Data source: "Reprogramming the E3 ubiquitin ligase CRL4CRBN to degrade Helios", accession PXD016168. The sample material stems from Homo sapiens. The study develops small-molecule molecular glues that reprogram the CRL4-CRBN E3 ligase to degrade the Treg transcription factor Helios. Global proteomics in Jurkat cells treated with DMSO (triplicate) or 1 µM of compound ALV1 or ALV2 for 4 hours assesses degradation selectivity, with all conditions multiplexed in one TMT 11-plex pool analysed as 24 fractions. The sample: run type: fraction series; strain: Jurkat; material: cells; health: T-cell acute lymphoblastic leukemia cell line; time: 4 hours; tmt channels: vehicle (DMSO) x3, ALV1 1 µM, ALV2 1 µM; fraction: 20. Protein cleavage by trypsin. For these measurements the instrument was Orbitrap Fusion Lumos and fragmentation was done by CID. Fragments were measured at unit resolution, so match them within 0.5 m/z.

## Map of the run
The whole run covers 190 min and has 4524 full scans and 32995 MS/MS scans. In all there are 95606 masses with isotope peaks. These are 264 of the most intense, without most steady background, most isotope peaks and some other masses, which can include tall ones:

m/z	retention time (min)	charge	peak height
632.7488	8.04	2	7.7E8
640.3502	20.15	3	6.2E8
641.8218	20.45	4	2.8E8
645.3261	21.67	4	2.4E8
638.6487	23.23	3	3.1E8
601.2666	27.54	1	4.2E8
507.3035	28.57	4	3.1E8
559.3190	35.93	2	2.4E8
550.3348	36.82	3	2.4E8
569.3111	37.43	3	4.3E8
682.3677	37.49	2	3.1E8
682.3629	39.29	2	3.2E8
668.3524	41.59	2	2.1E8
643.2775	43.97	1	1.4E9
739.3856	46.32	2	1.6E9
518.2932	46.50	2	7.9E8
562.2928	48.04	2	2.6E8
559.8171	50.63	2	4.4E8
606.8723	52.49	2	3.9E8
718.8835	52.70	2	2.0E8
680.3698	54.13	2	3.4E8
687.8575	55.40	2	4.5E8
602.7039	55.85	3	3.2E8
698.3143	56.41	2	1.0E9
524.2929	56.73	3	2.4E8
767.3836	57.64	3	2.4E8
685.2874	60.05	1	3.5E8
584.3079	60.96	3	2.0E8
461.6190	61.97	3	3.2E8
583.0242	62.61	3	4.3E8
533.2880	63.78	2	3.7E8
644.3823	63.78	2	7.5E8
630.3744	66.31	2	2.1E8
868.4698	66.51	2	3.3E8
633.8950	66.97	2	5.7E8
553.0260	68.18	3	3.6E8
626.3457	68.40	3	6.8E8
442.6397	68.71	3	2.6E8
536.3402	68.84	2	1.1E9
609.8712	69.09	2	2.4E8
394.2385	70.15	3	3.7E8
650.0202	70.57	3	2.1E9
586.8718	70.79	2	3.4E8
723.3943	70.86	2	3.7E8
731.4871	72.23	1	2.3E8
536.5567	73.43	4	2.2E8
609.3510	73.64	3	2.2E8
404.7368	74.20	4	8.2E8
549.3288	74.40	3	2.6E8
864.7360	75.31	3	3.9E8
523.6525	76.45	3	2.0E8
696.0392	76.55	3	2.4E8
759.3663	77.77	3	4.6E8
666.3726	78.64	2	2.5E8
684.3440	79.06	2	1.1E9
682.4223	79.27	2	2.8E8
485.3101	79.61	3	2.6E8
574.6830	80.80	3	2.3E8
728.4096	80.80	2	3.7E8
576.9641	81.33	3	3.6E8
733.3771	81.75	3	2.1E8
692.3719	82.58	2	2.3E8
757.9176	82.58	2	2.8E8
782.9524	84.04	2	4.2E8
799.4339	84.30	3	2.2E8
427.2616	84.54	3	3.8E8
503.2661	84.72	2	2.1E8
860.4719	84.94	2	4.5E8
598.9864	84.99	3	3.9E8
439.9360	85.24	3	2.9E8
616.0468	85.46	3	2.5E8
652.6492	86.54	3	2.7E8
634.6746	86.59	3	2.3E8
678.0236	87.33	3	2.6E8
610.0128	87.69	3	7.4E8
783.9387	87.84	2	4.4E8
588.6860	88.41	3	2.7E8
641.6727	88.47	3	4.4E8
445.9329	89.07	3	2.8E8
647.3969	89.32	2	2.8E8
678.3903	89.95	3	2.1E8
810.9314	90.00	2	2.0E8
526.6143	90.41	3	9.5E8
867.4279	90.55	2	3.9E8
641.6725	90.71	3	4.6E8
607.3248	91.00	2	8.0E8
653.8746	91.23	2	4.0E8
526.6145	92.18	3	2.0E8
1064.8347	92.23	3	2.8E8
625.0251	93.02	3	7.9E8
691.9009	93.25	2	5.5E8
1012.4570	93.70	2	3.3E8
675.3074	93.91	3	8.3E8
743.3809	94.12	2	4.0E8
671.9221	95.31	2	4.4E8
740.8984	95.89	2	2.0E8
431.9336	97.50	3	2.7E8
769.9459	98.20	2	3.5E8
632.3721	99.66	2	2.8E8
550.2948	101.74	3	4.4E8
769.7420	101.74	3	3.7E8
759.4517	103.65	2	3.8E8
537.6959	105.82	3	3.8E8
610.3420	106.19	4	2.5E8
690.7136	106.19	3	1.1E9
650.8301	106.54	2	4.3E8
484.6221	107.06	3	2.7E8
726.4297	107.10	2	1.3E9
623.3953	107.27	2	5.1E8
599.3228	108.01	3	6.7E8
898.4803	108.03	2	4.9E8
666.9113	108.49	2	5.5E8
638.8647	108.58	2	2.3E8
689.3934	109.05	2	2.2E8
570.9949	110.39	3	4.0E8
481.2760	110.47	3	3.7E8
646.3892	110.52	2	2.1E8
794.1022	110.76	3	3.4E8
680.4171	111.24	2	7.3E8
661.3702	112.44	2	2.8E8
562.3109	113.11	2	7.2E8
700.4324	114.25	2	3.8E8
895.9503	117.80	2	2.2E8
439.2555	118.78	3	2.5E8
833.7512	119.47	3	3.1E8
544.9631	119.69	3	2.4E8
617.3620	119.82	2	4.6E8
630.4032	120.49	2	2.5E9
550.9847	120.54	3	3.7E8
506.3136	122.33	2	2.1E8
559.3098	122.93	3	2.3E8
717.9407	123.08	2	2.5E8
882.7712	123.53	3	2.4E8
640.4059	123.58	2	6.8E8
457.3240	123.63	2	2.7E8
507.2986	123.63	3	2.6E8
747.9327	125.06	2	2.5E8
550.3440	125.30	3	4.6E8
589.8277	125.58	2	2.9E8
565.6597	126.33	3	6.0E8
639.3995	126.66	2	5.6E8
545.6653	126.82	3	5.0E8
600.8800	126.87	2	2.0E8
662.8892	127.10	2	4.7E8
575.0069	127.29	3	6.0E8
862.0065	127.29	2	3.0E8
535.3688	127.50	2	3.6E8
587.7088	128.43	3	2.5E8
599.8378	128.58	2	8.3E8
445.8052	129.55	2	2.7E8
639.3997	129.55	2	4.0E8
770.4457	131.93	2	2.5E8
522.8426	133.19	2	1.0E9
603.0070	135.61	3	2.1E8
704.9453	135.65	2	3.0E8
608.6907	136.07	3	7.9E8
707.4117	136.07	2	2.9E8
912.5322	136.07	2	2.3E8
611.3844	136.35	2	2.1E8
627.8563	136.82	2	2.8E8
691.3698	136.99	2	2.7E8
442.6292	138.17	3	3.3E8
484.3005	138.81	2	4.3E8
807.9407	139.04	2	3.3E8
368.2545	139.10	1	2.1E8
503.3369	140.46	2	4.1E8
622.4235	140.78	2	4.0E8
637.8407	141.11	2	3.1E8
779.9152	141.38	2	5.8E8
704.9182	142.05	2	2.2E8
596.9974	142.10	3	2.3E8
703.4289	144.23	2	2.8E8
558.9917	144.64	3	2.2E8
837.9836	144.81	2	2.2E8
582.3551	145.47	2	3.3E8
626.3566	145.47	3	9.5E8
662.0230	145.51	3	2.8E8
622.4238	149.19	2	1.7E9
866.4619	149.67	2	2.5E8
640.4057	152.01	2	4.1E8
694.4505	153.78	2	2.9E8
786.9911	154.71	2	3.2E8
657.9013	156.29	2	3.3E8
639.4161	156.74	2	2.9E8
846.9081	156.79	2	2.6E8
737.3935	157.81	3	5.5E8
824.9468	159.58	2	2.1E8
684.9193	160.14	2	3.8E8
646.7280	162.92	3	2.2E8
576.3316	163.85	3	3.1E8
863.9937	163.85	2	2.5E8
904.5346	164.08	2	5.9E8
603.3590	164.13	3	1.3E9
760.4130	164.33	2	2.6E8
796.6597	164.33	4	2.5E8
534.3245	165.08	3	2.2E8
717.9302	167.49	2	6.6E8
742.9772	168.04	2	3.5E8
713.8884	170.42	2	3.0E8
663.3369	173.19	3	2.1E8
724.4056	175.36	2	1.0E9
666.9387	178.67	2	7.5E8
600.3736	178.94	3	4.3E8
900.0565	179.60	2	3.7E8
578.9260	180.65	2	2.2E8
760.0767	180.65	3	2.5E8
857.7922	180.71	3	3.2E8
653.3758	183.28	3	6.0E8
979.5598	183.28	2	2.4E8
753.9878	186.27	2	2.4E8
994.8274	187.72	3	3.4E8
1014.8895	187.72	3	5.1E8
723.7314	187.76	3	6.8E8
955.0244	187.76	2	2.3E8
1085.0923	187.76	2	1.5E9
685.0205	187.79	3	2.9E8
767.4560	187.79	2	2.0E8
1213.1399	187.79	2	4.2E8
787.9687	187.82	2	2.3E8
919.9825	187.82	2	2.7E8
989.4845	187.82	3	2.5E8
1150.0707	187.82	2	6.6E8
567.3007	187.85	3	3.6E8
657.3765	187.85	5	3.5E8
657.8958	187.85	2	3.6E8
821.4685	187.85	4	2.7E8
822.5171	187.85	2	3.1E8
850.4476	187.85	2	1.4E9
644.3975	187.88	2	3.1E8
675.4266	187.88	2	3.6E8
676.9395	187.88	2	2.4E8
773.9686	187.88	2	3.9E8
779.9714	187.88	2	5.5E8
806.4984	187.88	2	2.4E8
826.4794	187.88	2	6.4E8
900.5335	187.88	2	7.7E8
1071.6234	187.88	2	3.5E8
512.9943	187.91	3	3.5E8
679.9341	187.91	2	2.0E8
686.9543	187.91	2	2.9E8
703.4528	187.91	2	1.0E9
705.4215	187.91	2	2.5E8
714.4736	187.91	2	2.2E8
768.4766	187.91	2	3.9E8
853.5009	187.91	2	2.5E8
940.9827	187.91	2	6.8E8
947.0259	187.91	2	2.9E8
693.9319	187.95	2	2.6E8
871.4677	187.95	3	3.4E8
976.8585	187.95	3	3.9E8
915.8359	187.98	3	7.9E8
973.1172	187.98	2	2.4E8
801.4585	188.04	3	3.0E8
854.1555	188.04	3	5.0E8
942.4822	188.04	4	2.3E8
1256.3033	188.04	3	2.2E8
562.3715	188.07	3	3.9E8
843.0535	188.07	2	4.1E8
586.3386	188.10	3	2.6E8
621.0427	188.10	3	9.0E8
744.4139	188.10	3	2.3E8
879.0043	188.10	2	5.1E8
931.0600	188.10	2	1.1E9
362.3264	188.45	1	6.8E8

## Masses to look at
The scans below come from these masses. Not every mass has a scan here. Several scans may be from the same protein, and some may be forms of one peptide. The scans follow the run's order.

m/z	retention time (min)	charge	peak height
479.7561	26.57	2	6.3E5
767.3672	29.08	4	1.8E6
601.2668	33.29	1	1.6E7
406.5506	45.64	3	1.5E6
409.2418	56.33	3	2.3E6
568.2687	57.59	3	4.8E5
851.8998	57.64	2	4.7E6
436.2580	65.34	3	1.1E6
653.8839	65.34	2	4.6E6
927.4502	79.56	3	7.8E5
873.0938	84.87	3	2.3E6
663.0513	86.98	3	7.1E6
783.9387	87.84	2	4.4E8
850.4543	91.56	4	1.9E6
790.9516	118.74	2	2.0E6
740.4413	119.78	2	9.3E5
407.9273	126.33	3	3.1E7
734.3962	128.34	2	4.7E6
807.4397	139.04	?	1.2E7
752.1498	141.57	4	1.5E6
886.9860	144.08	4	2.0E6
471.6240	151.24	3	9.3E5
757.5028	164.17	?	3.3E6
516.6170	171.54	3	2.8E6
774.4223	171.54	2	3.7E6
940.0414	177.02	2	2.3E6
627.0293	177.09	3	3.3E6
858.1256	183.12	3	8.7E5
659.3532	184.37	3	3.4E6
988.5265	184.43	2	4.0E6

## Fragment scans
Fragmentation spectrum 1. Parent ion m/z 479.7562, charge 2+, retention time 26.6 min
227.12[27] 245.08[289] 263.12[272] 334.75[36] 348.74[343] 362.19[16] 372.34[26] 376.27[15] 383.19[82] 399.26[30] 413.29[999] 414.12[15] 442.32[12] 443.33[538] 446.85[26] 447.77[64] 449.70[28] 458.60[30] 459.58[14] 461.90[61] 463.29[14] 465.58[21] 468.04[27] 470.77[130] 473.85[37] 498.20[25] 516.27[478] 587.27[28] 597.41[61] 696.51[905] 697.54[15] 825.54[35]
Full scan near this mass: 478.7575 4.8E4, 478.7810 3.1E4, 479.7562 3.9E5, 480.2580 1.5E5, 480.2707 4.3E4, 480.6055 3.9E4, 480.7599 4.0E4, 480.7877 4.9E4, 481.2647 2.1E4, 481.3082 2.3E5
Annotation: y2 +ED = 263.12 | y3 +V = 362.19 | y5 +PG = 516.27 | y6 +A = 587.27 | b2 +(+229.16)-AA = 372.34 | b3 +A = 443.33 | b5 +PG = 597.41 | b6 +V = 696.51 | b7 +E = 825.54 | y2-H2O = 245.08 | y5-H2O = 498.20 | parent-H2O 2+ = 470.77 | b6 13C = 697.54
Best match: (+229.16)-AAAPGVED
Assignment confidence: 99%
Protein: Ribonucleoside-diphosphate reductase subunit M2 (RRM2, P31350)

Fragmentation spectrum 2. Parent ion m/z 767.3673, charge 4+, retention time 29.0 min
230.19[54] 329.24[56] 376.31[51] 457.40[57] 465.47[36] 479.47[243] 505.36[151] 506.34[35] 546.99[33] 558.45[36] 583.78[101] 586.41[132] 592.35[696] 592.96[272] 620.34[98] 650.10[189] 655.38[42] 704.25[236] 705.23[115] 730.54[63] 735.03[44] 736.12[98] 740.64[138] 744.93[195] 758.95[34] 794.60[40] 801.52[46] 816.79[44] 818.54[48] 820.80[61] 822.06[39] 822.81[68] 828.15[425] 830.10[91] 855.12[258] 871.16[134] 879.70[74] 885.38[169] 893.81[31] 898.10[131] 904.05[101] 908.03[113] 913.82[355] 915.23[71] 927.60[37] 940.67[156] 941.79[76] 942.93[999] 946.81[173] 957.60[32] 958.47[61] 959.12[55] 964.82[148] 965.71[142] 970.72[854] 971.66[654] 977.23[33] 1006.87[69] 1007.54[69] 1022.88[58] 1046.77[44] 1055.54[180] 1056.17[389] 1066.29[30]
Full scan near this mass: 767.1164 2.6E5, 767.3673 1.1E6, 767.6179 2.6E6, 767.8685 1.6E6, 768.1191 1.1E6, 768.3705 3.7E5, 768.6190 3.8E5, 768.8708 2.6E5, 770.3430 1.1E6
Annotation: y1 +K(+229.16) = 376.31 | y2 +E = 505.36 | y3 +D = 620.34 | y7 2+ = 592.35 | y8 2+ +D = 650.10 | y11 2+ +AC(+57.02)E = 830.10 | y14 2+ +SAV = 958.47 | y15 2+ +P = 1006.87 | y16 2+ +P = 1055.54 | y16 3+ = 704.25 | y20 3+ = 828.15 | y22 3+ +QE = 913.82 | b1 +(+229.16)-V = 329.24 | b2 +Q = 457.40 | b3 +E = 586.41 | b5 +GS = 730.54 | b6 +A = 801.52 | b7 +R = 957.60 | b7 2+ = 479.47 | b11 2+ = 655.38 | b13 2+ +VA = 740.64 | b15 2+ +C(+57.02)E = 885.38 | b16 2+ +D = 942.93 | b22 3+ = 898.10 | a3 = 558.45 | y2 13C = 506.34
Best match: (+229.16)-VQEGSARPPSAVAC(+57.02)EDC(+57.02)SC(+57.02)RDEK(+229.16)
Assignment confidence: 99%
Protein: 2-(3-amino-3-carboxypropyl)histidine synthase subunit 1 (DPH1, Q9BZG8)

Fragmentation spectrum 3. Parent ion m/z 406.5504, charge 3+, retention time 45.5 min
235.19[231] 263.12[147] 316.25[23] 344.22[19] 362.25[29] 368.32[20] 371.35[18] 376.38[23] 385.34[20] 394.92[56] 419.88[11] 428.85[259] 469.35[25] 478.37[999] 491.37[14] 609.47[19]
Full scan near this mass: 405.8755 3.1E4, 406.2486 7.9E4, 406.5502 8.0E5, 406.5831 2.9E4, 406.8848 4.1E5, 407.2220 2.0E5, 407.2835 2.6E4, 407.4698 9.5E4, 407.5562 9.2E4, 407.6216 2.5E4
Annotation: y1 +K(+229.16) = 376.38 | y5 2+ = 428.85 | y6 2+ +V = 478.37 | y7 3+ +F = 368.32 | b2 +DF = 263.12 | b3 +V = 362.25 | y6-H2O 2+ = 469.35 | a2 = 235.19
Best match: DFVDHLDK(+229.16)
Assignment confidence: 99%
Protein: Beta-arrestin-2 (ARRB2, P32121)

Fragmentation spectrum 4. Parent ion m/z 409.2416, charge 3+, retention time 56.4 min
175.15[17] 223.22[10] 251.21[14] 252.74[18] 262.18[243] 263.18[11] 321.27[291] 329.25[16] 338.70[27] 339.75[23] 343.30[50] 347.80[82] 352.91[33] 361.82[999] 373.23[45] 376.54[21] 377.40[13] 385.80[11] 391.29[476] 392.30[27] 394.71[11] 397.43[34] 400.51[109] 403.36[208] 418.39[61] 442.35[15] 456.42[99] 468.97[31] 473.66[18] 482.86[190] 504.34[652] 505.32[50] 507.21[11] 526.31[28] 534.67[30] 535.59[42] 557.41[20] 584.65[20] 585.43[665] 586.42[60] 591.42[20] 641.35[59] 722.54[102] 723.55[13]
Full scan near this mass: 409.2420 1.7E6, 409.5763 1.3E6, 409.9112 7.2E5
Annotation: y2 +SR = 262.18 | y3 +E = 391.29 | y4 +L = 504.34 | y5 +H = 641.35 | y5 2+ = 321.27 | b1 +(+229.16)-I = 343.30 | b2 +L = 456.42 | b3 +E = 585.43 | b4 +H = 722.54 | b4 2+ = 361.82 | b5 2+ +L = 418.39 | b6 2+ +E = 482.86 | b7 2+ +S = 526.31 | y3-H2O = 373.23 | b4-H2O 2+ = 352.91 | a3 = 557.41 | parent-H2O 3+ = 403.36 | y3 13C = 392.30 | y4 13C = 505.32 | b3 13C = 586.42 | b4 13C = 723.55
Best match: (+229.16)-ILEHLESR
Assignment confidence: 99%
Protein: 2-(3-amino-3-carboxypropyl)histidine synthase subunit 1 (DPH1, Q9BZG8)

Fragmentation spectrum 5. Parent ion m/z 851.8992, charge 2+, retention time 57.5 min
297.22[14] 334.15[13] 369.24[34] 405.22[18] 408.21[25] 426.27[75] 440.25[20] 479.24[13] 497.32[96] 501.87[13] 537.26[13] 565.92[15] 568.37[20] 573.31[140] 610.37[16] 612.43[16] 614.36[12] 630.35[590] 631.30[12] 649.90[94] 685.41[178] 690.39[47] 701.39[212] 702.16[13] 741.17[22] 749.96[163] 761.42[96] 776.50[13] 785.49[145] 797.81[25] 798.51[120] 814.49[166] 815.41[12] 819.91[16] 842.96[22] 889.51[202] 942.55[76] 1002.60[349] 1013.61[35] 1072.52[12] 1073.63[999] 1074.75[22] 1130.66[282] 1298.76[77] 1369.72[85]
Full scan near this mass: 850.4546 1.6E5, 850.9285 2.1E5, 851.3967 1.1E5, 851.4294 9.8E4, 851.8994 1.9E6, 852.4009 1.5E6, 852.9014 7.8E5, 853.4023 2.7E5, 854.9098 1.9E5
Annotation: y4 = 405.22 | y6 +PA = 573.31 | y7 +G = 630.35 | y8 +A = 701.39 | y9 +L = 814.49 | y10 +Q = 942.55 | y11 +A = 1013.61 | b5 = 690.39 | b6 +A = 761.42 | b7 +Q = 889.51 | b8 +L = 1002.60 | b9 +A = 1073.63 | b10 +G = 1130.66 | b12 +PA = 1298.76 | b13 +A = 1369.72 | parent-H2O 2+ = 842.96 | y7 13C = 631.30 | y9 13C = 815.41 | b9 13C = 1074.75
Best match: (+229.16)-DC(+57.02)GGAAQLAGPAAEAD
Assignment confidence: 99%
Protein: E3 ubiquitin-protein ligase RNF114 (RNF114, Q9Y508)

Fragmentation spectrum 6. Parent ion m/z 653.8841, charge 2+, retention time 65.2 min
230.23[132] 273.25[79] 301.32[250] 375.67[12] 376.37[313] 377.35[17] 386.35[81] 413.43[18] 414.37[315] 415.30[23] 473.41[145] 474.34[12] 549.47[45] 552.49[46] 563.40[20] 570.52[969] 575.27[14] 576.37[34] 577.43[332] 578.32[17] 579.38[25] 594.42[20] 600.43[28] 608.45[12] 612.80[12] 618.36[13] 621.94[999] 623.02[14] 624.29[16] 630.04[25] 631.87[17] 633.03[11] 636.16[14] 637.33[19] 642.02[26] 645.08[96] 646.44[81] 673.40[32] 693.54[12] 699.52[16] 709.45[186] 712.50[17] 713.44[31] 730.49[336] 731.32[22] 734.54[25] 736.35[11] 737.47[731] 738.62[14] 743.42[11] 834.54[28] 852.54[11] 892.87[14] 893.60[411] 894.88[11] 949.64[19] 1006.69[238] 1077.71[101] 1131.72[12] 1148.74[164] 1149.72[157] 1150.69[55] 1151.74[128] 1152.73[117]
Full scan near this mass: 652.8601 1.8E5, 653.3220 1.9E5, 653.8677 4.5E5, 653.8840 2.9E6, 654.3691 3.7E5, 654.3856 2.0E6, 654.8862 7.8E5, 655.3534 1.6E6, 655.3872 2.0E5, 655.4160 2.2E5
Annotation: y1 +K(+229.16) = 376.37 | y2 +P = 473.41 | y3 +P = 570.52 | y4 +C(+57.02) = 730.49 | y5 +Y = 893.60 | y6 +I = 1006.69 | b1 +(+229.16)-A = 301.32 | b2 +I = 414.37 | b3 +Y = 577.43 | b4 +C(+57.02) = 737.47 | b5 +P = 834.54 | y3-H2O = 552.49 | y4-NH3 = 713.44 | a1 = 273.25 | a2 = 386.35 | a3 = 549.47 | a4 = 709.45 | parent-H2O 2+ = 645.08 | y1 13C = 377.35 | b2 13C = 415.30 | y2 13C = 474.34 | b3 13C = 578.32 | y4 13C = 731.32 | b4 13C = 738.62
Best match: (+229.16)-AIYC(+57.02)PPK(+229.16)
Assignment confidence: 99%
Protein: 26S proteasome non-ATPase regulatory subunit 11 (PSMD11, O00231)

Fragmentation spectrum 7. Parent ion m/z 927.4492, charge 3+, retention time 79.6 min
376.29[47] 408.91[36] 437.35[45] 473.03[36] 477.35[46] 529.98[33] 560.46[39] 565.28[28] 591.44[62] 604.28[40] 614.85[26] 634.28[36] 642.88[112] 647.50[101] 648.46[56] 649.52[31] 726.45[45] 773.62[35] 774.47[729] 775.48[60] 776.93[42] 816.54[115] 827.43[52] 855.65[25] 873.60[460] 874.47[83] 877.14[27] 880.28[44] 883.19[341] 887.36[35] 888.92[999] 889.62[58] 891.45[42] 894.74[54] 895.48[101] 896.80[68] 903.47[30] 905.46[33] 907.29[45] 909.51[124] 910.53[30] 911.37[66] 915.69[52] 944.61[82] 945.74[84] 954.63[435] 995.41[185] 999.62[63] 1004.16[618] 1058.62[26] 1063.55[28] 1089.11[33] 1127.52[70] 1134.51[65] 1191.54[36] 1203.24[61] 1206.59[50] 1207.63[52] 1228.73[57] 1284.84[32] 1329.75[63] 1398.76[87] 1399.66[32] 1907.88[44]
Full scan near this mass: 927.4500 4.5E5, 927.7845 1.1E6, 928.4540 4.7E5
Annotation: y1 +K(+229.16) = 376.29 | y2 +T = 477.35 | y3 +N = 591.44 | y5 +PQ = 816.54 | y5 2+ = 408.91 | y6 +G = 873.60 | y6 2+ = 437.35 | y7 +A = 944.61 | y7 2+ = 473.03 | y8 +N = 1058.62 | y8 2+ = 529.98 | y10 +PE = 1284.84 | y10 2+ = 642.88 | y11 2+ +S(+79.97) = 726.45 | y12 2+ +T = 776.93 | y13 2+ +T = 827.43 | y14 2+ +Q = 891.45 | y16 2+ +PQ = 1004.16 | y18 2+ +GI = 1089.11 | b3 +(+229.16)-NEM = 604.28 | b5 +GI = 774.47 | b7 +PQ = 999.62 | b8 +Q = 1127.52 | b9 +T = 1228.73 | b10 +T = 1329.75 | b15 = 1907.88 | b15 2+ = 954.63 | b20 2+ = 1203.24 | y6-H2O = 855.65 | b11-H3PO4 = 1398.76 | b15-H3PO4 2+ = 905.46 | b15-H2O 2+ = 945.74 | y16-H2O 2+ or y16-NH3 2+ = 995.41 | b5 13C = 775.48 | y6 13C = 874.47 | b11-H3PO4 13C = 1399.66
Best match: (+229.16)-NEMGIPQQTTS(+79.97)PENAGPQNTK(+229.16)
Assignment confidence: 98%
Protein: Disks large-associated protein 5 (DLGAP5, Q15398)

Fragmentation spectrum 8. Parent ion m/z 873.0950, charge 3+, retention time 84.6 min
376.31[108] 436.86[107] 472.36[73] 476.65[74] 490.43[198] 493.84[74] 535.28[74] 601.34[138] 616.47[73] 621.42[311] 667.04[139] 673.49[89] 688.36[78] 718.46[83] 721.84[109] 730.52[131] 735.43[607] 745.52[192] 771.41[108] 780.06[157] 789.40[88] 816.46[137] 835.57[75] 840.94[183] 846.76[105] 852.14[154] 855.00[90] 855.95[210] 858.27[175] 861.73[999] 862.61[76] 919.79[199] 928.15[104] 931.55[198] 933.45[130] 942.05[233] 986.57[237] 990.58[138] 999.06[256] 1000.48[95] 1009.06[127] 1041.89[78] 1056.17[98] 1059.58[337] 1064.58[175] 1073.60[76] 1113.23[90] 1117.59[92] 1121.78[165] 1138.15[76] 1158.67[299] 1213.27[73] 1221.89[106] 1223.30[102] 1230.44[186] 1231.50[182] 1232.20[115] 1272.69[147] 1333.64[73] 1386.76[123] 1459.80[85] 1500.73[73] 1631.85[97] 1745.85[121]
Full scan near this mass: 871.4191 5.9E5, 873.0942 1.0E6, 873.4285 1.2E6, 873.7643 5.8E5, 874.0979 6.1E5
Annotation: y1 +K(+229.16) = 376.31 | y2 +N = 490.43 | y3 +M = 621.42 | y4 +N = 735.43 | y5 2+ +H = 436.86 | y6 +N = 986.57 | y6 2+ = 493.84 | y7 +M = 1117.59 | y8 2+ +N = 616.47 | y9 2+ +N = 673.49 | y10 +N = 1459.80 | y10 2+ = 730.52 | y11 2+ +V = 780.06 | y15 2+ = 1009.06 | y16 2+ +E = 1073.60 | y17 2+ +E = 1138.15 | b3 +(+229.16)-LEE = 601.34 | b4 +S = 688.36 | b5 +G = 745.52 | b6 +W = 931.55 | b7 +Q = 1059.58 | b8 +V = 1158.67 | b9 +N = 1272.69 | b10 +N = 1386.76 | b11 +N = 1500.73 | b12 +M = 1631.85 | b12 2+ = 816.46 | b13 +N = 1745.85 | b14 2+ +H = 942.05 | b15 2+ +N = 999.06 | b17 2+ +MN = 1121.78 | y4-NH3 = 718.46 | b16 2+ or y16-H2O 2+ = 1064.58
Best match: (+229.16)-LEESGWQVNNNMNHNMNK(+229.16)
Assignment confidence: 99%
Protein: Disks large-associated protein 5 (DLGAP5, Q15398)

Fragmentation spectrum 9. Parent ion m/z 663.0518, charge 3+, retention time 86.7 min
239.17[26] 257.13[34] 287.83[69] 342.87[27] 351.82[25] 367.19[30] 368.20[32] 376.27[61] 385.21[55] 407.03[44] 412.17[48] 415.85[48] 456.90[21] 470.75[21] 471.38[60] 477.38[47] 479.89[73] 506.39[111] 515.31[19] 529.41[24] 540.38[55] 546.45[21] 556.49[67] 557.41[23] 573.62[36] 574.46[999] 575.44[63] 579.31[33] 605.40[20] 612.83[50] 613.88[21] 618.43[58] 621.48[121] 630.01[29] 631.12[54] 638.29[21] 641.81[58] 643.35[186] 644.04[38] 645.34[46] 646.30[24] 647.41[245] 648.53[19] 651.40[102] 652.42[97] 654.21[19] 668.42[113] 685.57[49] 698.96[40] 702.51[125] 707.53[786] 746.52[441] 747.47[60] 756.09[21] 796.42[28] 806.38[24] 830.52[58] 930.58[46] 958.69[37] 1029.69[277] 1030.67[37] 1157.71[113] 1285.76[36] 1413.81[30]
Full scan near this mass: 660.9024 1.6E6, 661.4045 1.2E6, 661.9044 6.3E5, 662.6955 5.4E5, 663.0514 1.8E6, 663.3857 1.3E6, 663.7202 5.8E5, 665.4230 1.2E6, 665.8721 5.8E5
Annotation: y1 +K(+229.16) = 376.27 | y2 +T = 477.38 | y3 +P = 574.46 | y3 2+ = 287.83 | y4 +Q = 702.51 | y4 2+ = 351.82 | y5 +Q = 830.52 | y5 2+ = 415.85 | y6 +Q = 958.69 | y6 2+ = 479.89 | y7 2+ +V = 529.41 | y9 2+ +PS = 621.48 | b2 +(+229.16)-QI = 471.38 | b3 +F = 618.43 | b4 +Q = 746.52 | b6 +PS = 930.58 | b7 +V = 1029.69 | b8 +Q = 1157.71 | b9 +Q = 1285.76 | b9 2+ = 643.35 | b10 +Q = 1413.81 | b10 2+ = 707.53 | b11 2+ +P = 756.09 | y3-H2O = 556.49 | b6-H2O 2+ = 456.90 | b7-H2O 2+ = 506.39 | y3 13C = 575.44 | b4 13C = 747.47 | b7 13C = 1030.67
Best match: (+229.16)-QIFQPSVQQQPTK(+229.16)
Assignment confidence: 99%
Protein: Zinc finger MYM-type protein 2 (ZMYM2, Q9UBW7)

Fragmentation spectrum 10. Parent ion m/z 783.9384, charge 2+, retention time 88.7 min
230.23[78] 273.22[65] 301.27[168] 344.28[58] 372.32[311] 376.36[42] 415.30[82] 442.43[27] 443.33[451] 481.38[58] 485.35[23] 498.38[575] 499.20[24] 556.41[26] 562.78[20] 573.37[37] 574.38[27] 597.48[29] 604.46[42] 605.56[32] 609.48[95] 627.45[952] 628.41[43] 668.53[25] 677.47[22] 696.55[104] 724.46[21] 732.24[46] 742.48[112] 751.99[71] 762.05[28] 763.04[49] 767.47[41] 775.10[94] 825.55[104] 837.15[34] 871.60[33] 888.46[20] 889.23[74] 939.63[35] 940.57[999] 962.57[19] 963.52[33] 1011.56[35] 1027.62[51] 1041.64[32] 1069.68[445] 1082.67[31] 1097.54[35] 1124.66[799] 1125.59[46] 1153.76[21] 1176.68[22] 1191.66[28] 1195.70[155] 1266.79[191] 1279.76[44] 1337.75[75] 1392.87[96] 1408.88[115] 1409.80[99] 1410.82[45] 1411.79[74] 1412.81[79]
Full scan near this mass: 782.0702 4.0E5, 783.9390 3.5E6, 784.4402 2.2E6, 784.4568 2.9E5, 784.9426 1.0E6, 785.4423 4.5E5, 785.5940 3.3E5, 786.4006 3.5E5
Compared with scan 1, the neutral mass is about 608.36 Da heavier. The peaks in common include scan 1's b2, b3, b5, b6 and b7. Shifted by that mass: that scan's y2 to 871.60 (y7 here), y5 to 1124.66 (y10 here), y6 to 1195.70 (y11 here).
Annotation: y4 = 498.38 | y5 +E = 627.45 | y6 +D = 742.48 | y7 +E = 871.60 | y9 +GV = 1027.62 | y10 +P = 1124.66 | y11 +A = 1195.70 | y12 +A = 1266.79 | b1 +(+229.16)-A = 301.27 | b2 +A = 372.32 | b3 +A = 443.33 | b5 +PG = 597.48 | b6 +V = 696.55 | b7 +E = 825.55 | b8 +D = 940.57 | b9 +E = 1069.68 | b11 +PL = 1279.76 | b12 +L = 1392.87 | y4-NH3 = 481.38 | y5-H2O = 609.48 | y6-H2O = 724.46 | a1 = 273.22 | a2 = 344.28 | a3 = 415.30 | a6 = 668.53 | a9 = 1041.64 | parent-H2O 2+ = 775.10 | y4 13C = 499.20 | y5 13C = 628.41 | y10 13C = 1125.59
Best match: (+229.16)-AAAPGVEDEPLLR
Assignment confidence: 99%
Protein: Ribonucleoside-diphosphate reductase subunit M2 (RRM2, P31350)

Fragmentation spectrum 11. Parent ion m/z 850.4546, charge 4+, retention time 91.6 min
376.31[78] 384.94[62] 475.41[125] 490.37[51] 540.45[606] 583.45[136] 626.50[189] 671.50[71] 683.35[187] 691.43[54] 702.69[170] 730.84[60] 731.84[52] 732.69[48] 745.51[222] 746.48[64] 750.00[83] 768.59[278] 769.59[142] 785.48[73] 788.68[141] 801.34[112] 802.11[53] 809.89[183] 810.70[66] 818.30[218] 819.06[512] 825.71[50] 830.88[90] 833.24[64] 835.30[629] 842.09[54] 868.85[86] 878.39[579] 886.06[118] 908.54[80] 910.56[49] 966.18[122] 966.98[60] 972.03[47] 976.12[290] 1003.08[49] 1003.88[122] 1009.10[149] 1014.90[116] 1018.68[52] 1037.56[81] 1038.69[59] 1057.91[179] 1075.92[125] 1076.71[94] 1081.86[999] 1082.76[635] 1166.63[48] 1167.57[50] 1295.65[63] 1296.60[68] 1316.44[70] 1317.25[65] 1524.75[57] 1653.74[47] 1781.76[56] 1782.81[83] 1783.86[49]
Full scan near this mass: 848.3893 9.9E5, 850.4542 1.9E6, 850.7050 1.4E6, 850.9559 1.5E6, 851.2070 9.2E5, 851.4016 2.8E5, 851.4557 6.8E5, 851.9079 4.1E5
Annotation: y1 +K(+229.16) = 376.31 | y2 +V = 475.41 | y4 +PV = 671.50 | y5 +P = 768.59 | y5 2+ = 384.94 | y9 2+ = 683.35 | y11 2+ +PR = 809.89 | y11 3+ = 540.45 | y12 3+ +E = 583.45 | y13 3+ +E = 626.50 | b4 = 745.51 | b5 +Y = 908.54 | b6 +E = 1037.56 | b7 +E = 1166.63 | b8 +E = 1295.65 | b12 = 1781.76 | b18 2+ = 1316.44 | b11-H2O 2+ or b11-NH3 2+ = 818.30 | b15-H2O 2+ or b15-NH3 2+ = 1057.91 | b4 13C = 746.48 | y5 13C = 769.59 | b6 13C = 1038.69
Best match: (+229.16)-EEQEYEEEVEEEPRPAAK(+229.16)PPVVK(+229.16)
Assignment confidence: 99%
Protein: a variant or close relative of Band 4.1-like protein 2 (EPB41L2, O43491)

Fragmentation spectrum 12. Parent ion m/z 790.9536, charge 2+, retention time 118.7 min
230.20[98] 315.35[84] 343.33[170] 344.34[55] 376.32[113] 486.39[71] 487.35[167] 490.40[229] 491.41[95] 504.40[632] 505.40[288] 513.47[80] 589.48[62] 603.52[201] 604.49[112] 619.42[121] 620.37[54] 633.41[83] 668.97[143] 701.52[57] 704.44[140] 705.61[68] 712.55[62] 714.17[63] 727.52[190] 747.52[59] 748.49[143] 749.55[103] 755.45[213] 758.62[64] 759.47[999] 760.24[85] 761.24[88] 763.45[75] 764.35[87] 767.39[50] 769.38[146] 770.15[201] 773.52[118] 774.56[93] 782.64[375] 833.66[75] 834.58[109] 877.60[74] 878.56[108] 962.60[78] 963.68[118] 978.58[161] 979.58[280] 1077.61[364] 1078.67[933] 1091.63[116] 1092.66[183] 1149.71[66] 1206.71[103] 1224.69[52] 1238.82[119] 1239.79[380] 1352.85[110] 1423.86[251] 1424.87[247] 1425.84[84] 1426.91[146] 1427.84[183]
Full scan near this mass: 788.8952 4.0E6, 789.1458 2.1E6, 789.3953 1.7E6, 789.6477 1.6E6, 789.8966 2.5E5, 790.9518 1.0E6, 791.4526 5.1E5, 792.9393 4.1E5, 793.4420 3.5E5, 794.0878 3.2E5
Annotation: y1 +K(+229.16) = 376.32 | y2 +Q = 504.40 | y3 +D = 619.42 | y4 +E = 748.49 | y5 +E = 877.60 | y6 +T = 978.58 | y7 +L = 1091.63 | y8 +F = 1238.82 | b1 +(+229.16)-L = 343.33 | b2 +F = 490.40 | b3 +L = 603.52 | b4 +T = 704.44 | b5 +E = 833.66 | b6 +E = 962.60 | b7 +D = 1077.61 | y2-H2O = 486.39 | y2-NH3 = 487.35 | a1 = 315.35 | b2 13C = 491.41 | y2 13C = 505.40 | y3 13C = 620.37 | b4 13C = 705.61
Best match: (+229.16)-LFLTEEDQK(+229.16)
Assignment confidence: 99%
Protein: Transient receptor potential cation channel subfamily M member 7 (TRPM7, Q96QT4)

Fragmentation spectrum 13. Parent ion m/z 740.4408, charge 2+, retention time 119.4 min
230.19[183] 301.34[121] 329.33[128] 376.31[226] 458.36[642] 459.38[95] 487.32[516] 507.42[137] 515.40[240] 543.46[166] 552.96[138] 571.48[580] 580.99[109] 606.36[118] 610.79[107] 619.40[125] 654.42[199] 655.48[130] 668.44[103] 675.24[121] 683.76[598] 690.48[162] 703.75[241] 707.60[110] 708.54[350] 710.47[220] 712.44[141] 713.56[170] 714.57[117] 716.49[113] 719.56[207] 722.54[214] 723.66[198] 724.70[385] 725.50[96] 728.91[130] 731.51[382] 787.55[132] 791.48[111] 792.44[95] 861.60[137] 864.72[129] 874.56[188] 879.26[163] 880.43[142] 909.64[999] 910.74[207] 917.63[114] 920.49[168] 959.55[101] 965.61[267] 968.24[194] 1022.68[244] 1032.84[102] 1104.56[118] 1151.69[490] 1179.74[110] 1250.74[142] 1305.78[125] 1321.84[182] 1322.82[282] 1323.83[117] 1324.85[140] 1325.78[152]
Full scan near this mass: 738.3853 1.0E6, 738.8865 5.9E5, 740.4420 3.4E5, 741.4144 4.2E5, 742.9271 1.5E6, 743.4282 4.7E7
Annotation: y4 = 515.40 | y8 = 909.64 | y9 +L = 1022.68 | y10 +E = 1151.69 | b1 +(+229.16)-V = 329.33 | b2 +E = 458.36 | b3 +L = 571.48 | b4 +P = 668.44 | b7 +PAE = 965.61 | b10 +LVQ = 1305.78 | a1 = 301.34 | a3 = 543.46 | parent-H2O 2+ = 731.51 | b2 13C = 459.38 | y8 13C = 910.74
Best match: (+229.16)-VELPPAELVQR
Assignment confidence: 99%
Protein: SURP and G-patch domain-containing protein 1 (SUGP1, Q8IWZ8)

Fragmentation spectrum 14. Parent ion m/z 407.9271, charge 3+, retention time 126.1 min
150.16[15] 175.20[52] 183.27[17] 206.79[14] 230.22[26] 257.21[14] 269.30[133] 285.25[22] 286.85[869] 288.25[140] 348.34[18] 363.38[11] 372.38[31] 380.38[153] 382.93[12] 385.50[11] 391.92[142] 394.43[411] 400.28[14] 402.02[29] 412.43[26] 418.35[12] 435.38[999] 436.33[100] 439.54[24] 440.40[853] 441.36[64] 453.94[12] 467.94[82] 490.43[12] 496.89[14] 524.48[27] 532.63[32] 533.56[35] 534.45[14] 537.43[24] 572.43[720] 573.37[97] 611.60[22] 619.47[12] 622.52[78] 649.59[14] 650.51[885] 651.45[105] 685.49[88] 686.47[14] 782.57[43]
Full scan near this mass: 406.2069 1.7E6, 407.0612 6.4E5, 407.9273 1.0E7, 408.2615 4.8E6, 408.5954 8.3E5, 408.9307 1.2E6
Annotation: y1 +R = 175.20 | y2 +L = 288.25 | y3 +F = 435.38 | y4 +H = 572.43 | y4 2+ = 286.85 | y5 +L = 685.49 | y6 +P = 782.57 | y6 2+ = 391.92 | b2 +(+229.16)-PL = 440.40 | b3 +P = 537.43 | b3 2+ = 269.30 | b4 +L = 650.51 | b5 2+ +H = 394.43 | b6 2+ +F = 467.94 | b7 2+ +L = 524.48 | a2 = 412.43 | parent-H2O 3+ = 402.02 | y3 13C = 436.33 | b2 13C = 441.36 | y4 13C = 573.37 | b4 13C = 651.45 | y5 13C = 686.47
Best match: (+229.16)-PLPLHFLR
Assignment confidence: 99%
Protein: G2/mitotic-specific cyclin-B1 (CCNB1, P14635) (or a close relative)

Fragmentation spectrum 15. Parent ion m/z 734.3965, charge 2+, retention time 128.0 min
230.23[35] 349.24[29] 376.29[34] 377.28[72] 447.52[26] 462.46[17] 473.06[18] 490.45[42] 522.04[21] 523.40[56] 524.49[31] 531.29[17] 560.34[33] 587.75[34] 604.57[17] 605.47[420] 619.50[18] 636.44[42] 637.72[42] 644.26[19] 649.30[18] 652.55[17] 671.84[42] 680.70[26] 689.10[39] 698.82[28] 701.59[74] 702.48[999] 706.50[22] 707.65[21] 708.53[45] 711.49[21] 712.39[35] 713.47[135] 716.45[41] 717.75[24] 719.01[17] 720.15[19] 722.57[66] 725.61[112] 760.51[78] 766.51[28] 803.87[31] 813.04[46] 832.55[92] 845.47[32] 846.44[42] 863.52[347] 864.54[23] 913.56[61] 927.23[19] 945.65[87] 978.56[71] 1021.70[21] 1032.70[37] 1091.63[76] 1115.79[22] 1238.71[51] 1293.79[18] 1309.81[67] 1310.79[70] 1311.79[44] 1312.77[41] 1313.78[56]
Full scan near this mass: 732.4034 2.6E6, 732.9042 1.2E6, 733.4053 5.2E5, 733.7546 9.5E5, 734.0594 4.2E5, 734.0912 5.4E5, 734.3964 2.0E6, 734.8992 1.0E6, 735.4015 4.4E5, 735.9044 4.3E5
Annotation: y4 = 523.40 | y5 +L = 636.44 | y7 +QV = 863.52 | y8 +D = 978.56 | y9 +I = 1091.63 | b1 +(+229.16)-F = 377.28 | b2 +I = 490.45 | b3 +D = 605.47 | b5 +QV = 832.55 | b6 +L = 945.65 | b7 +S = 1032.70 | b9 +TC(+57.02) = 1293.79 | y7-H2O = 845.47 | y7-NH3 = 846.44 | b4-NH3 = 716.45 | b8-H2O = 1115.79 | a1 = 349.24 | a2 = 462.46 | parent-H2O 2+ = 725.61 | y7 13C = 864.54
Best match: (+229.16)-FIDQVLSTC(+57.02)R
Assignment confidence: 99%
Protein: Protein prenyltransferase alpha subunit repeat-containing protein 1 (PTAR1, Q7Z6K3)

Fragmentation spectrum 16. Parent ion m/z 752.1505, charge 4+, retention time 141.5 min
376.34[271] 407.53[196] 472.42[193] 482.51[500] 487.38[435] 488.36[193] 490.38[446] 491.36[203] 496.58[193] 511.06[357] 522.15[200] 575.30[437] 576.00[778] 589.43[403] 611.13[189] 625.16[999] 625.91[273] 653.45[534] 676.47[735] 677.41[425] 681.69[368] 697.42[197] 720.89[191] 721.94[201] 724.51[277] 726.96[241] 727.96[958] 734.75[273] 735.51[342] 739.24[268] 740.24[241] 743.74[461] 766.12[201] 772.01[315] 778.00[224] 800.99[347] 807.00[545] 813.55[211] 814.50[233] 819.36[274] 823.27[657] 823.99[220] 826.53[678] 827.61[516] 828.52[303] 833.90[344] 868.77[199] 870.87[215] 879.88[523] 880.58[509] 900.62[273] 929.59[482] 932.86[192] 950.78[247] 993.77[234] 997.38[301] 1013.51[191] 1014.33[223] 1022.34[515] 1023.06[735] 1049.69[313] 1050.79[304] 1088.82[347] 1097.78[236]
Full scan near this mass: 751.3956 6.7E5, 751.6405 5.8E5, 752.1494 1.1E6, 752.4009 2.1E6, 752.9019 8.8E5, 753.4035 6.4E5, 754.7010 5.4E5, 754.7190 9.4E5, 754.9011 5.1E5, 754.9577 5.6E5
Annotation: y1 +K(+229.16) = 376.34 | y2 +N = 490.38 | y3 +V = 589.43 | y4 +S = 676.47 | y5 +H = 813.55 | y5 2+ = 407.53 | y6 +S = 900.62 | y12 2+ = 823.27 | y13 2+ +I = 879.88 | y15 2+ +EV = 993.77 | y16 2+ +G = 1022.34 | b3 +(+229.16)-SAV = 487.38 | b5 +PL = 697.42 | b6 +E = 826.53 | b7 2+ +H = 482.51 | b10 2+ +GEV = 625.16 | b12 2+ +ID = 739.24 | b14 2+ +C(+57.02)V = 868.77 | b15 2+ +Q = 932.86 | b16 2+ +E = 997.38 | y2-H2O = 472.42 | b8 2+ or y11 3+ = 511.06 | b11 2+ or y16 3+ = 681.69 | b3 13C = 488.36 | y4 13C = 677.41
Best match: (+229.16)-SAVPLEHGEVIDC(+57.02)VQELSHSVNK(+229.16)
Assignment confidence: 99%
Protein: Conserved oligomeric Golgi complex subunit 7 (COG7, P83436)

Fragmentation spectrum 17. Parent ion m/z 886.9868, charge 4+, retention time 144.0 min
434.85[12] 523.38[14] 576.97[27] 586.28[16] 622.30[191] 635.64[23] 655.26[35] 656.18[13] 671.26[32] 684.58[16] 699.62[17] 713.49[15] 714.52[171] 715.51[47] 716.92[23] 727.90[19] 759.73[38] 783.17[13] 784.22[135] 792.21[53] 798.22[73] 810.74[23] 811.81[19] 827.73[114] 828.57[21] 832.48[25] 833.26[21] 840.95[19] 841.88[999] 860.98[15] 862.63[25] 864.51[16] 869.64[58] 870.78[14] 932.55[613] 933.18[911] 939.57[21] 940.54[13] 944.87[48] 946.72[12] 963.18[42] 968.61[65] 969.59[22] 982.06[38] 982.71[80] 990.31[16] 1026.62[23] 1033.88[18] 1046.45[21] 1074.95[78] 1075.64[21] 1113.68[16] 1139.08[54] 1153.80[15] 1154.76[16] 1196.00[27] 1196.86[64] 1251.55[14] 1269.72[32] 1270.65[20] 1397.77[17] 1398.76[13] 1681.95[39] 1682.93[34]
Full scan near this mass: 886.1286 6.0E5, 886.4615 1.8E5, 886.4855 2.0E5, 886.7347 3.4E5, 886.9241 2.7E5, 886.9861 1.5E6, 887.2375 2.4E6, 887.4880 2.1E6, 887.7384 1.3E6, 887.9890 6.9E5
Annotation: y11 2+ = 784.22 | y12 2+ +S = 827.73 | y14 2+ +PI = 932.55 | y15 2+ +V = 982.06 | y15 3+ = 655.26 | y16 2+ +Q = 1046.45 | y17 2+ +G = 1074.95 | y17 3+ = 716.92 | y18 3+ +Q = 759.73 | y22 3+ = 869.64 | y24 3+ +PQ = 944.87 | b4 = 714.52 | b6 +PQ = 939.57 | b7 +S = 1026.62 | b10 +SGV = 1269.72 | b14 = 1681.95 | b14 2+ = 841.88 | b14-H2O 2+ = 832.48 | y14 3+ or y8 2+ = 622.30 | b4 13C = 715.51 | b6 13C = 940.54 | b10 13C = 1270.65 | b14 13C = 1682.93
Best match: (+229.16)-ENLQPQSSGVQGQVPISPEPLQRPEMLK(+229.16)
Assignment confidence: 99%
Protein: CUE domain-containing protein 2 (CUEDC2, Q9H467)

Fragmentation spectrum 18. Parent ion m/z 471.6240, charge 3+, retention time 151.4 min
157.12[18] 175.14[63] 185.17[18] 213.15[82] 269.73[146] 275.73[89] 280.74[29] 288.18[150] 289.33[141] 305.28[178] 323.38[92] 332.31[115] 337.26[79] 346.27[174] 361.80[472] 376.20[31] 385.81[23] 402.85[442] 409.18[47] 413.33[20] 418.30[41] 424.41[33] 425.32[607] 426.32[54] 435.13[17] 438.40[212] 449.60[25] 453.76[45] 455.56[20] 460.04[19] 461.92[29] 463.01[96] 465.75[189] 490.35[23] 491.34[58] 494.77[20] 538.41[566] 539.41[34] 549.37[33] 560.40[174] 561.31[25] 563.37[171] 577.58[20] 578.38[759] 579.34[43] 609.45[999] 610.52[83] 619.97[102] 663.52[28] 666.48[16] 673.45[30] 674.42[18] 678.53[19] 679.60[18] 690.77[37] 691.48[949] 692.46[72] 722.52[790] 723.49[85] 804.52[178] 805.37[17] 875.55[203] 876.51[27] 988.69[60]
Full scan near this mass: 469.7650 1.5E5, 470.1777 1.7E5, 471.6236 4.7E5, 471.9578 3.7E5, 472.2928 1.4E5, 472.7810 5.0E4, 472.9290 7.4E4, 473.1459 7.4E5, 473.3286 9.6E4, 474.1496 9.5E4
Annotation: y1 +R = 175.14 | y2 +L = 288.18 | y3 +H = 425.32 | y3 2+ = 213.15 | y4 +L = 538.41 | y4 2+ = 269.73 | y5 +A = 609.45 | y5 2+ = 305.28 | y6 +L = 722.52 | y6 2+ = 361.80 | y7 2+ +I = 418.30 | y8 2+ +S = 461.92 | b2 +(+229.16)-FN = 491.34 | b3 +S = 578.38 | b4 +I = 691.48 | b5 +L = 804.52 | b5 2+ = 402.85 | b6 +A = 875.55 | b6 2+ = 438.40 | b7 +L = 988.69 | b7 2+ = 494.77 | b8 2+ +H = 563.37 | b9 2+ +L = 619.97 | b3-H2O = 560.40 | b4-H2O = 673.45 | y9 3+ or b4 2+ = 346.27 | parent-H2O 3+ = 465.75 | y3 13C = 426.32 | y4 13C = 539.41 | b3 13C = 579.34 | y5 13C = 610.52 | b4 13C = 692.46 | y6 13C = 723.49 | b5 13C = 805.37 | b6 13C = 876.51
Best match: (+229.16)-FNSILALHLR
Assignment confidence: 99%
Protein: Zinc finger protein 219 (ZNF219, Q9P2Y4)

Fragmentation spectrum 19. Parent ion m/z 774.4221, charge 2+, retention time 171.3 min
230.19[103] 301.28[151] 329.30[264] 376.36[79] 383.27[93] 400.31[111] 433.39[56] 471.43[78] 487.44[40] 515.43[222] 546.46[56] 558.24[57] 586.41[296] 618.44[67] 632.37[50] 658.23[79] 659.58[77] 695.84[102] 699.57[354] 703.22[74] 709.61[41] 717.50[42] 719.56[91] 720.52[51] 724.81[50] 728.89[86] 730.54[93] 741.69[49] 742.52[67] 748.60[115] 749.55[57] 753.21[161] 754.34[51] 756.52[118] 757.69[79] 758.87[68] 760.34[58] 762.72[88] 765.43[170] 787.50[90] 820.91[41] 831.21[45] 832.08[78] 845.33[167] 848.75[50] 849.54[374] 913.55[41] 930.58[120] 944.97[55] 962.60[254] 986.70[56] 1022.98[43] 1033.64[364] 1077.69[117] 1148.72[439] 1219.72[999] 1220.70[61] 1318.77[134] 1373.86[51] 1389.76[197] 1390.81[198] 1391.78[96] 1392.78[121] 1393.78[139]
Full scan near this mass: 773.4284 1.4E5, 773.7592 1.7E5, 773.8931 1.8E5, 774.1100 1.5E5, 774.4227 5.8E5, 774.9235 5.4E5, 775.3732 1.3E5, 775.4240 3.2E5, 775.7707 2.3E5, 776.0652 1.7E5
Annotation: y3 +PQR = 400.31 | y4 +A = 471.43 | y5 +F = 618.44 | y7 +AC(+57.02) = 849.54 | y8 +I = 962.60 | y9 +A = 1033.64 | y10 +W = 1219.72 | b1 +(+229.16)-V = 329.30 | b2 +W = 515.43 | b3 +A = 586.41 | b4 +I = 699.57 | b6 +AC(+57.02) = 930.58 | b7 +F = 1077.69 | b8 +A = 1148.72 | b10 +PQ = 1373.86 | y3-NH3 = 383.27 | b6-NH3 = 913.55 | a1 = 301.28 | a2 = 487.44 | a5 = 742.52 | parent-H2O 2+ = 765.43 | y10 13C = 1220.70
Best match: (+229.16)-VWAIAC(+57.02)FAPQR
Assignment confidence: 99%
Protein: Protein argonaute-2 (AGO2, Q9UKV8)

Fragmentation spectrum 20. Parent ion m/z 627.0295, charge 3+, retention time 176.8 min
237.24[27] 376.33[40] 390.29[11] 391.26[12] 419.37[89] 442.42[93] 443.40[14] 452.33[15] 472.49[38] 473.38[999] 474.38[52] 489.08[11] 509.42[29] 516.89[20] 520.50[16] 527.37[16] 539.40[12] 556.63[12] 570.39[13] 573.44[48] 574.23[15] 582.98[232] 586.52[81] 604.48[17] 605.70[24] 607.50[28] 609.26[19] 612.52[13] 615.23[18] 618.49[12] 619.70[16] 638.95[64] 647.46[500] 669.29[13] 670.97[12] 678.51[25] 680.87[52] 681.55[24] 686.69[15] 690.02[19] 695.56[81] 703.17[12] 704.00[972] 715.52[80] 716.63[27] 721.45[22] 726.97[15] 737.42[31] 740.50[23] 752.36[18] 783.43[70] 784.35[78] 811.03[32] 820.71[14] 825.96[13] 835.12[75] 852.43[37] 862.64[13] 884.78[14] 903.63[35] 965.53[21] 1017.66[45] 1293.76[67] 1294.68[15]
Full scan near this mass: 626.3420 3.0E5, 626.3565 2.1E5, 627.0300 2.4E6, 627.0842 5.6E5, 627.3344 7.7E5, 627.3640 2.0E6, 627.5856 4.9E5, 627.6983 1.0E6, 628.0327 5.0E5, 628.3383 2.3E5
Annotation: y1 +K(+229.16) = 376.33 | y2 +P = 473.38 | y2 2+ = 237.24 | y3 +I = 586.52 | y4 +E = 715.52 | b2 +(+229.16)-VL = 442.42 | b5 +PSN = 740.50 | b6 +Y = 903.63 | b7 +N = 1017.66 | b7 2+ = 509.42 | b8 2+ +F = 582.98 | b9 +E = 1293.76 | b9 2+ = 647.46 | b10 2+ +I = 704.00 | b2 13C = 443.40 | y2 13C = 474.38 | y4 13C = 716.63 | b9 13C = 1294.68
Best match: (+229.16)-VLPSNYNFEIPK(+229.16)
Assignment confidence: 99%
Protein: 2-(3-amino-3-carboxypropyl)histidine synthase subunit 1 (DPH1, Q9BZG8)

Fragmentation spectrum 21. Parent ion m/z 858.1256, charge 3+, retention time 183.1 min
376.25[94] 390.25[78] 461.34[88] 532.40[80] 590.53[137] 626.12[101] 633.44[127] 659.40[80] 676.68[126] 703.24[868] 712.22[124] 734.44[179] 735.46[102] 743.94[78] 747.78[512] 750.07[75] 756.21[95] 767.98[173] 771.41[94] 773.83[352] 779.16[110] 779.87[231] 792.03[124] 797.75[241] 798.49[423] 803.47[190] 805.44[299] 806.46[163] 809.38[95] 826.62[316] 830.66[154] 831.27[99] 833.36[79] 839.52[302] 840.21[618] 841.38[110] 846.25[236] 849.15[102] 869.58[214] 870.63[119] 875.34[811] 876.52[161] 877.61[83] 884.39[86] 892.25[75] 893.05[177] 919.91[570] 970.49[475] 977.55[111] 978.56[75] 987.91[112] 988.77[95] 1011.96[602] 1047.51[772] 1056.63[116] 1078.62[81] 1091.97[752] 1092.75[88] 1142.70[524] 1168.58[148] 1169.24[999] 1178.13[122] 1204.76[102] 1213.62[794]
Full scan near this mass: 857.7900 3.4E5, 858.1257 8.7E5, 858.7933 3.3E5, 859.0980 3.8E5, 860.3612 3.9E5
Annotation: none made
Best match: no reliable match

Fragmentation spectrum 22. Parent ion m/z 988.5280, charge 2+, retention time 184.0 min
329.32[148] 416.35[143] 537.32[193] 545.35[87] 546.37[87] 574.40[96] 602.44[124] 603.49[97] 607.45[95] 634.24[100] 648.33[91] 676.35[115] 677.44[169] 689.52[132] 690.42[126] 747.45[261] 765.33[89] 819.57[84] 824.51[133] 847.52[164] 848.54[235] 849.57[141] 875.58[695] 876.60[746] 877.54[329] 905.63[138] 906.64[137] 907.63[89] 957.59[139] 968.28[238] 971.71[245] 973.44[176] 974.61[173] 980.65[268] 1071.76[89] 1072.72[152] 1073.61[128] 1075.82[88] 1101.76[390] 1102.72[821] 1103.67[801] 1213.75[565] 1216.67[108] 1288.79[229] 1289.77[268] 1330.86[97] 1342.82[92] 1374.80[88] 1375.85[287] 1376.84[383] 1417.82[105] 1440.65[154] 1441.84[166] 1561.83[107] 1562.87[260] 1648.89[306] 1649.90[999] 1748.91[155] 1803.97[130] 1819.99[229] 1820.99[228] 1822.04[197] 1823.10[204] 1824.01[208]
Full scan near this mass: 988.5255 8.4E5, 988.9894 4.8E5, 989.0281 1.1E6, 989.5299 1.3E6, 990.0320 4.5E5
Annotation: y5 = 648.33 | y7 +SI = 848.54 | y8 +G = 905.63 | y10 +PV = 1101.76 | y13 +SGE = 1374.80 | y15 2+ +SW = 824.51 | b1 +(+229.16)-V = 329.32 | b2 +S = 416.35 | b3 +W = 602.44 | b4 +S = 689.52 | b6 +GE = 875.58 | b8 +PV = 1071.76 | y11-NH3 = 1213.75 | a3 = 574.40 | a6 = 847.52 | y7 13C = 849.57
Best match: (+229.16)-VSWSGEPVGSISWSIR
Assignment confidence: 99%
Protein: Spermatogenesis-defective protein 39 homolog (VIPAS39, Q9H9C1)

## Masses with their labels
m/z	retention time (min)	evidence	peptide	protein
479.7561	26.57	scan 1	(+229.16)-AAAPGVED	RRM2
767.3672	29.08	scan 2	(+229.16)-VQEGSARPPSAVAC(+57.02)EDC(+57.02)SC(+57.02)RDEK(+229.16)	DPH1
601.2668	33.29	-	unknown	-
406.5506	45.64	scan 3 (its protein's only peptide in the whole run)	DFVDHLDK(+229.16)	ARRB2 (rests on one peptide)
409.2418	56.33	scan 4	(+229.16)-ILEHLESR	DPH1
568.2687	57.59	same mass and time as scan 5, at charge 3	(+229.16)-DC(+57.02)GGAAQLAGPAAEAD	RNF114
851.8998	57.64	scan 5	(+229.16)-DC(+57.02)GGAAQLAGPAAEAD	RNF114
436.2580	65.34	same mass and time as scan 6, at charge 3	(+229.16)-AIYC(+57.02)PPK(+229.16)	PSMD11
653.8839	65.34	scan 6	(+229.16)-AIYC(+57.02)PPK(+229.16)	PSMD11
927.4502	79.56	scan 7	(+229.16)-NEMGIPQQTTS(+79.97)PENAGPQNTK(+229.16)	DLGAP5
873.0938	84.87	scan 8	(+229.16)-LEESGWQVNNNMNHNMNK(+229.16)	DLGAP5
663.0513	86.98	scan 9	(+229.16)-QIFQPSVQQQPTK(+229.16)	ZMYM2
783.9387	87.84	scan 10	(+229.16)-AAAPGVEDEPLLR	RRM2
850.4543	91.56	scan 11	(+229.16)-EEQEYEEEVEEEPRPAAK(+229.16)PPVVK(+229.16)	a variant or close relative of EPB41L2
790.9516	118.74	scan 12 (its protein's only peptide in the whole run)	(+229.16)-LFLTEEDQK(+229.16)	TRPM7 (rests on one peptide)
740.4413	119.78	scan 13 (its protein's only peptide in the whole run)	(+229.16)-VELPPAELVQR	SUGP1 (rests on one peptide)
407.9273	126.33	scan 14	(+229.16)-PLPLHFLR	CCNB1 (or a close relative)
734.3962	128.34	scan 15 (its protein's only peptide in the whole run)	(+229.16)-FIDQVLSTC(+57.02)R	PTAR1 (rests on one peptide)
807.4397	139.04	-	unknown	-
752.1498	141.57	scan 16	(+229.16)-SAVPLEHGEVIDC(+57.02)VQELSHSVNK(+229.16)	COG7
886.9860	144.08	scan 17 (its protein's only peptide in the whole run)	(+229.16)-ENLQPQSSGVQGQVPISPEPLQRPEMLK(+229.16)	CUEDC2 (rests on one peptide)
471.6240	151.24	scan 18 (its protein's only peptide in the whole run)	(+229.16)-FNSILALHLR	ZNF219 (rests on one peptide)
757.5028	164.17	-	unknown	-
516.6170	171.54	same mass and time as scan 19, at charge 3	(+229.16)-VWAIAC(+57.02)FAPQR	AGO2
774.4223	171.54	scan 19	(+229.16)-VWAIAC(+57.02)FAPQR	AGO2
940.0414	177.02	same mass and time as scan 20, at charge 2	(+229.16)-VLPSNYNFEIPK(+229.16)	DPH1
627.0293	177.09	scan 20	(+229.16)-VLPSNYNFEIPK(+229.16)	DPH1
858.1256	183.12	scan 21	unknown	-
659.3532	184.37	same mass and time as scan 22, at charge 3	(+229.16)-VSWSGEPVGSISWSIR	VIPAS39
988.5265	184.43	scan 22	(+229.16)-VSWSGEPVGSISWSIR	VIPAS39

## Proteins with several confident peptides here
- Scans 1 and 10: 2 peptides of Ribonucleoside-diphosphate reductase subunit M2 (RRM2, P31350). These scans cover residues 62-74 of its 389 residues.
- Scans 2, 4 and 20: 3 peptides of 2-(3-amino-3-carboxypropyl)histidine synthase subunit 1 (DPH1, Q9BZG8). These scans cover residues 48-59, 300-307 and 410-432 of its 438 residues.
- Scans 7 and 8: 2 peptides of Disks large-associated protein 5 (DLGAP5, Q15398). These scans cover residues 530-547 and 652-672 of its 846 residues.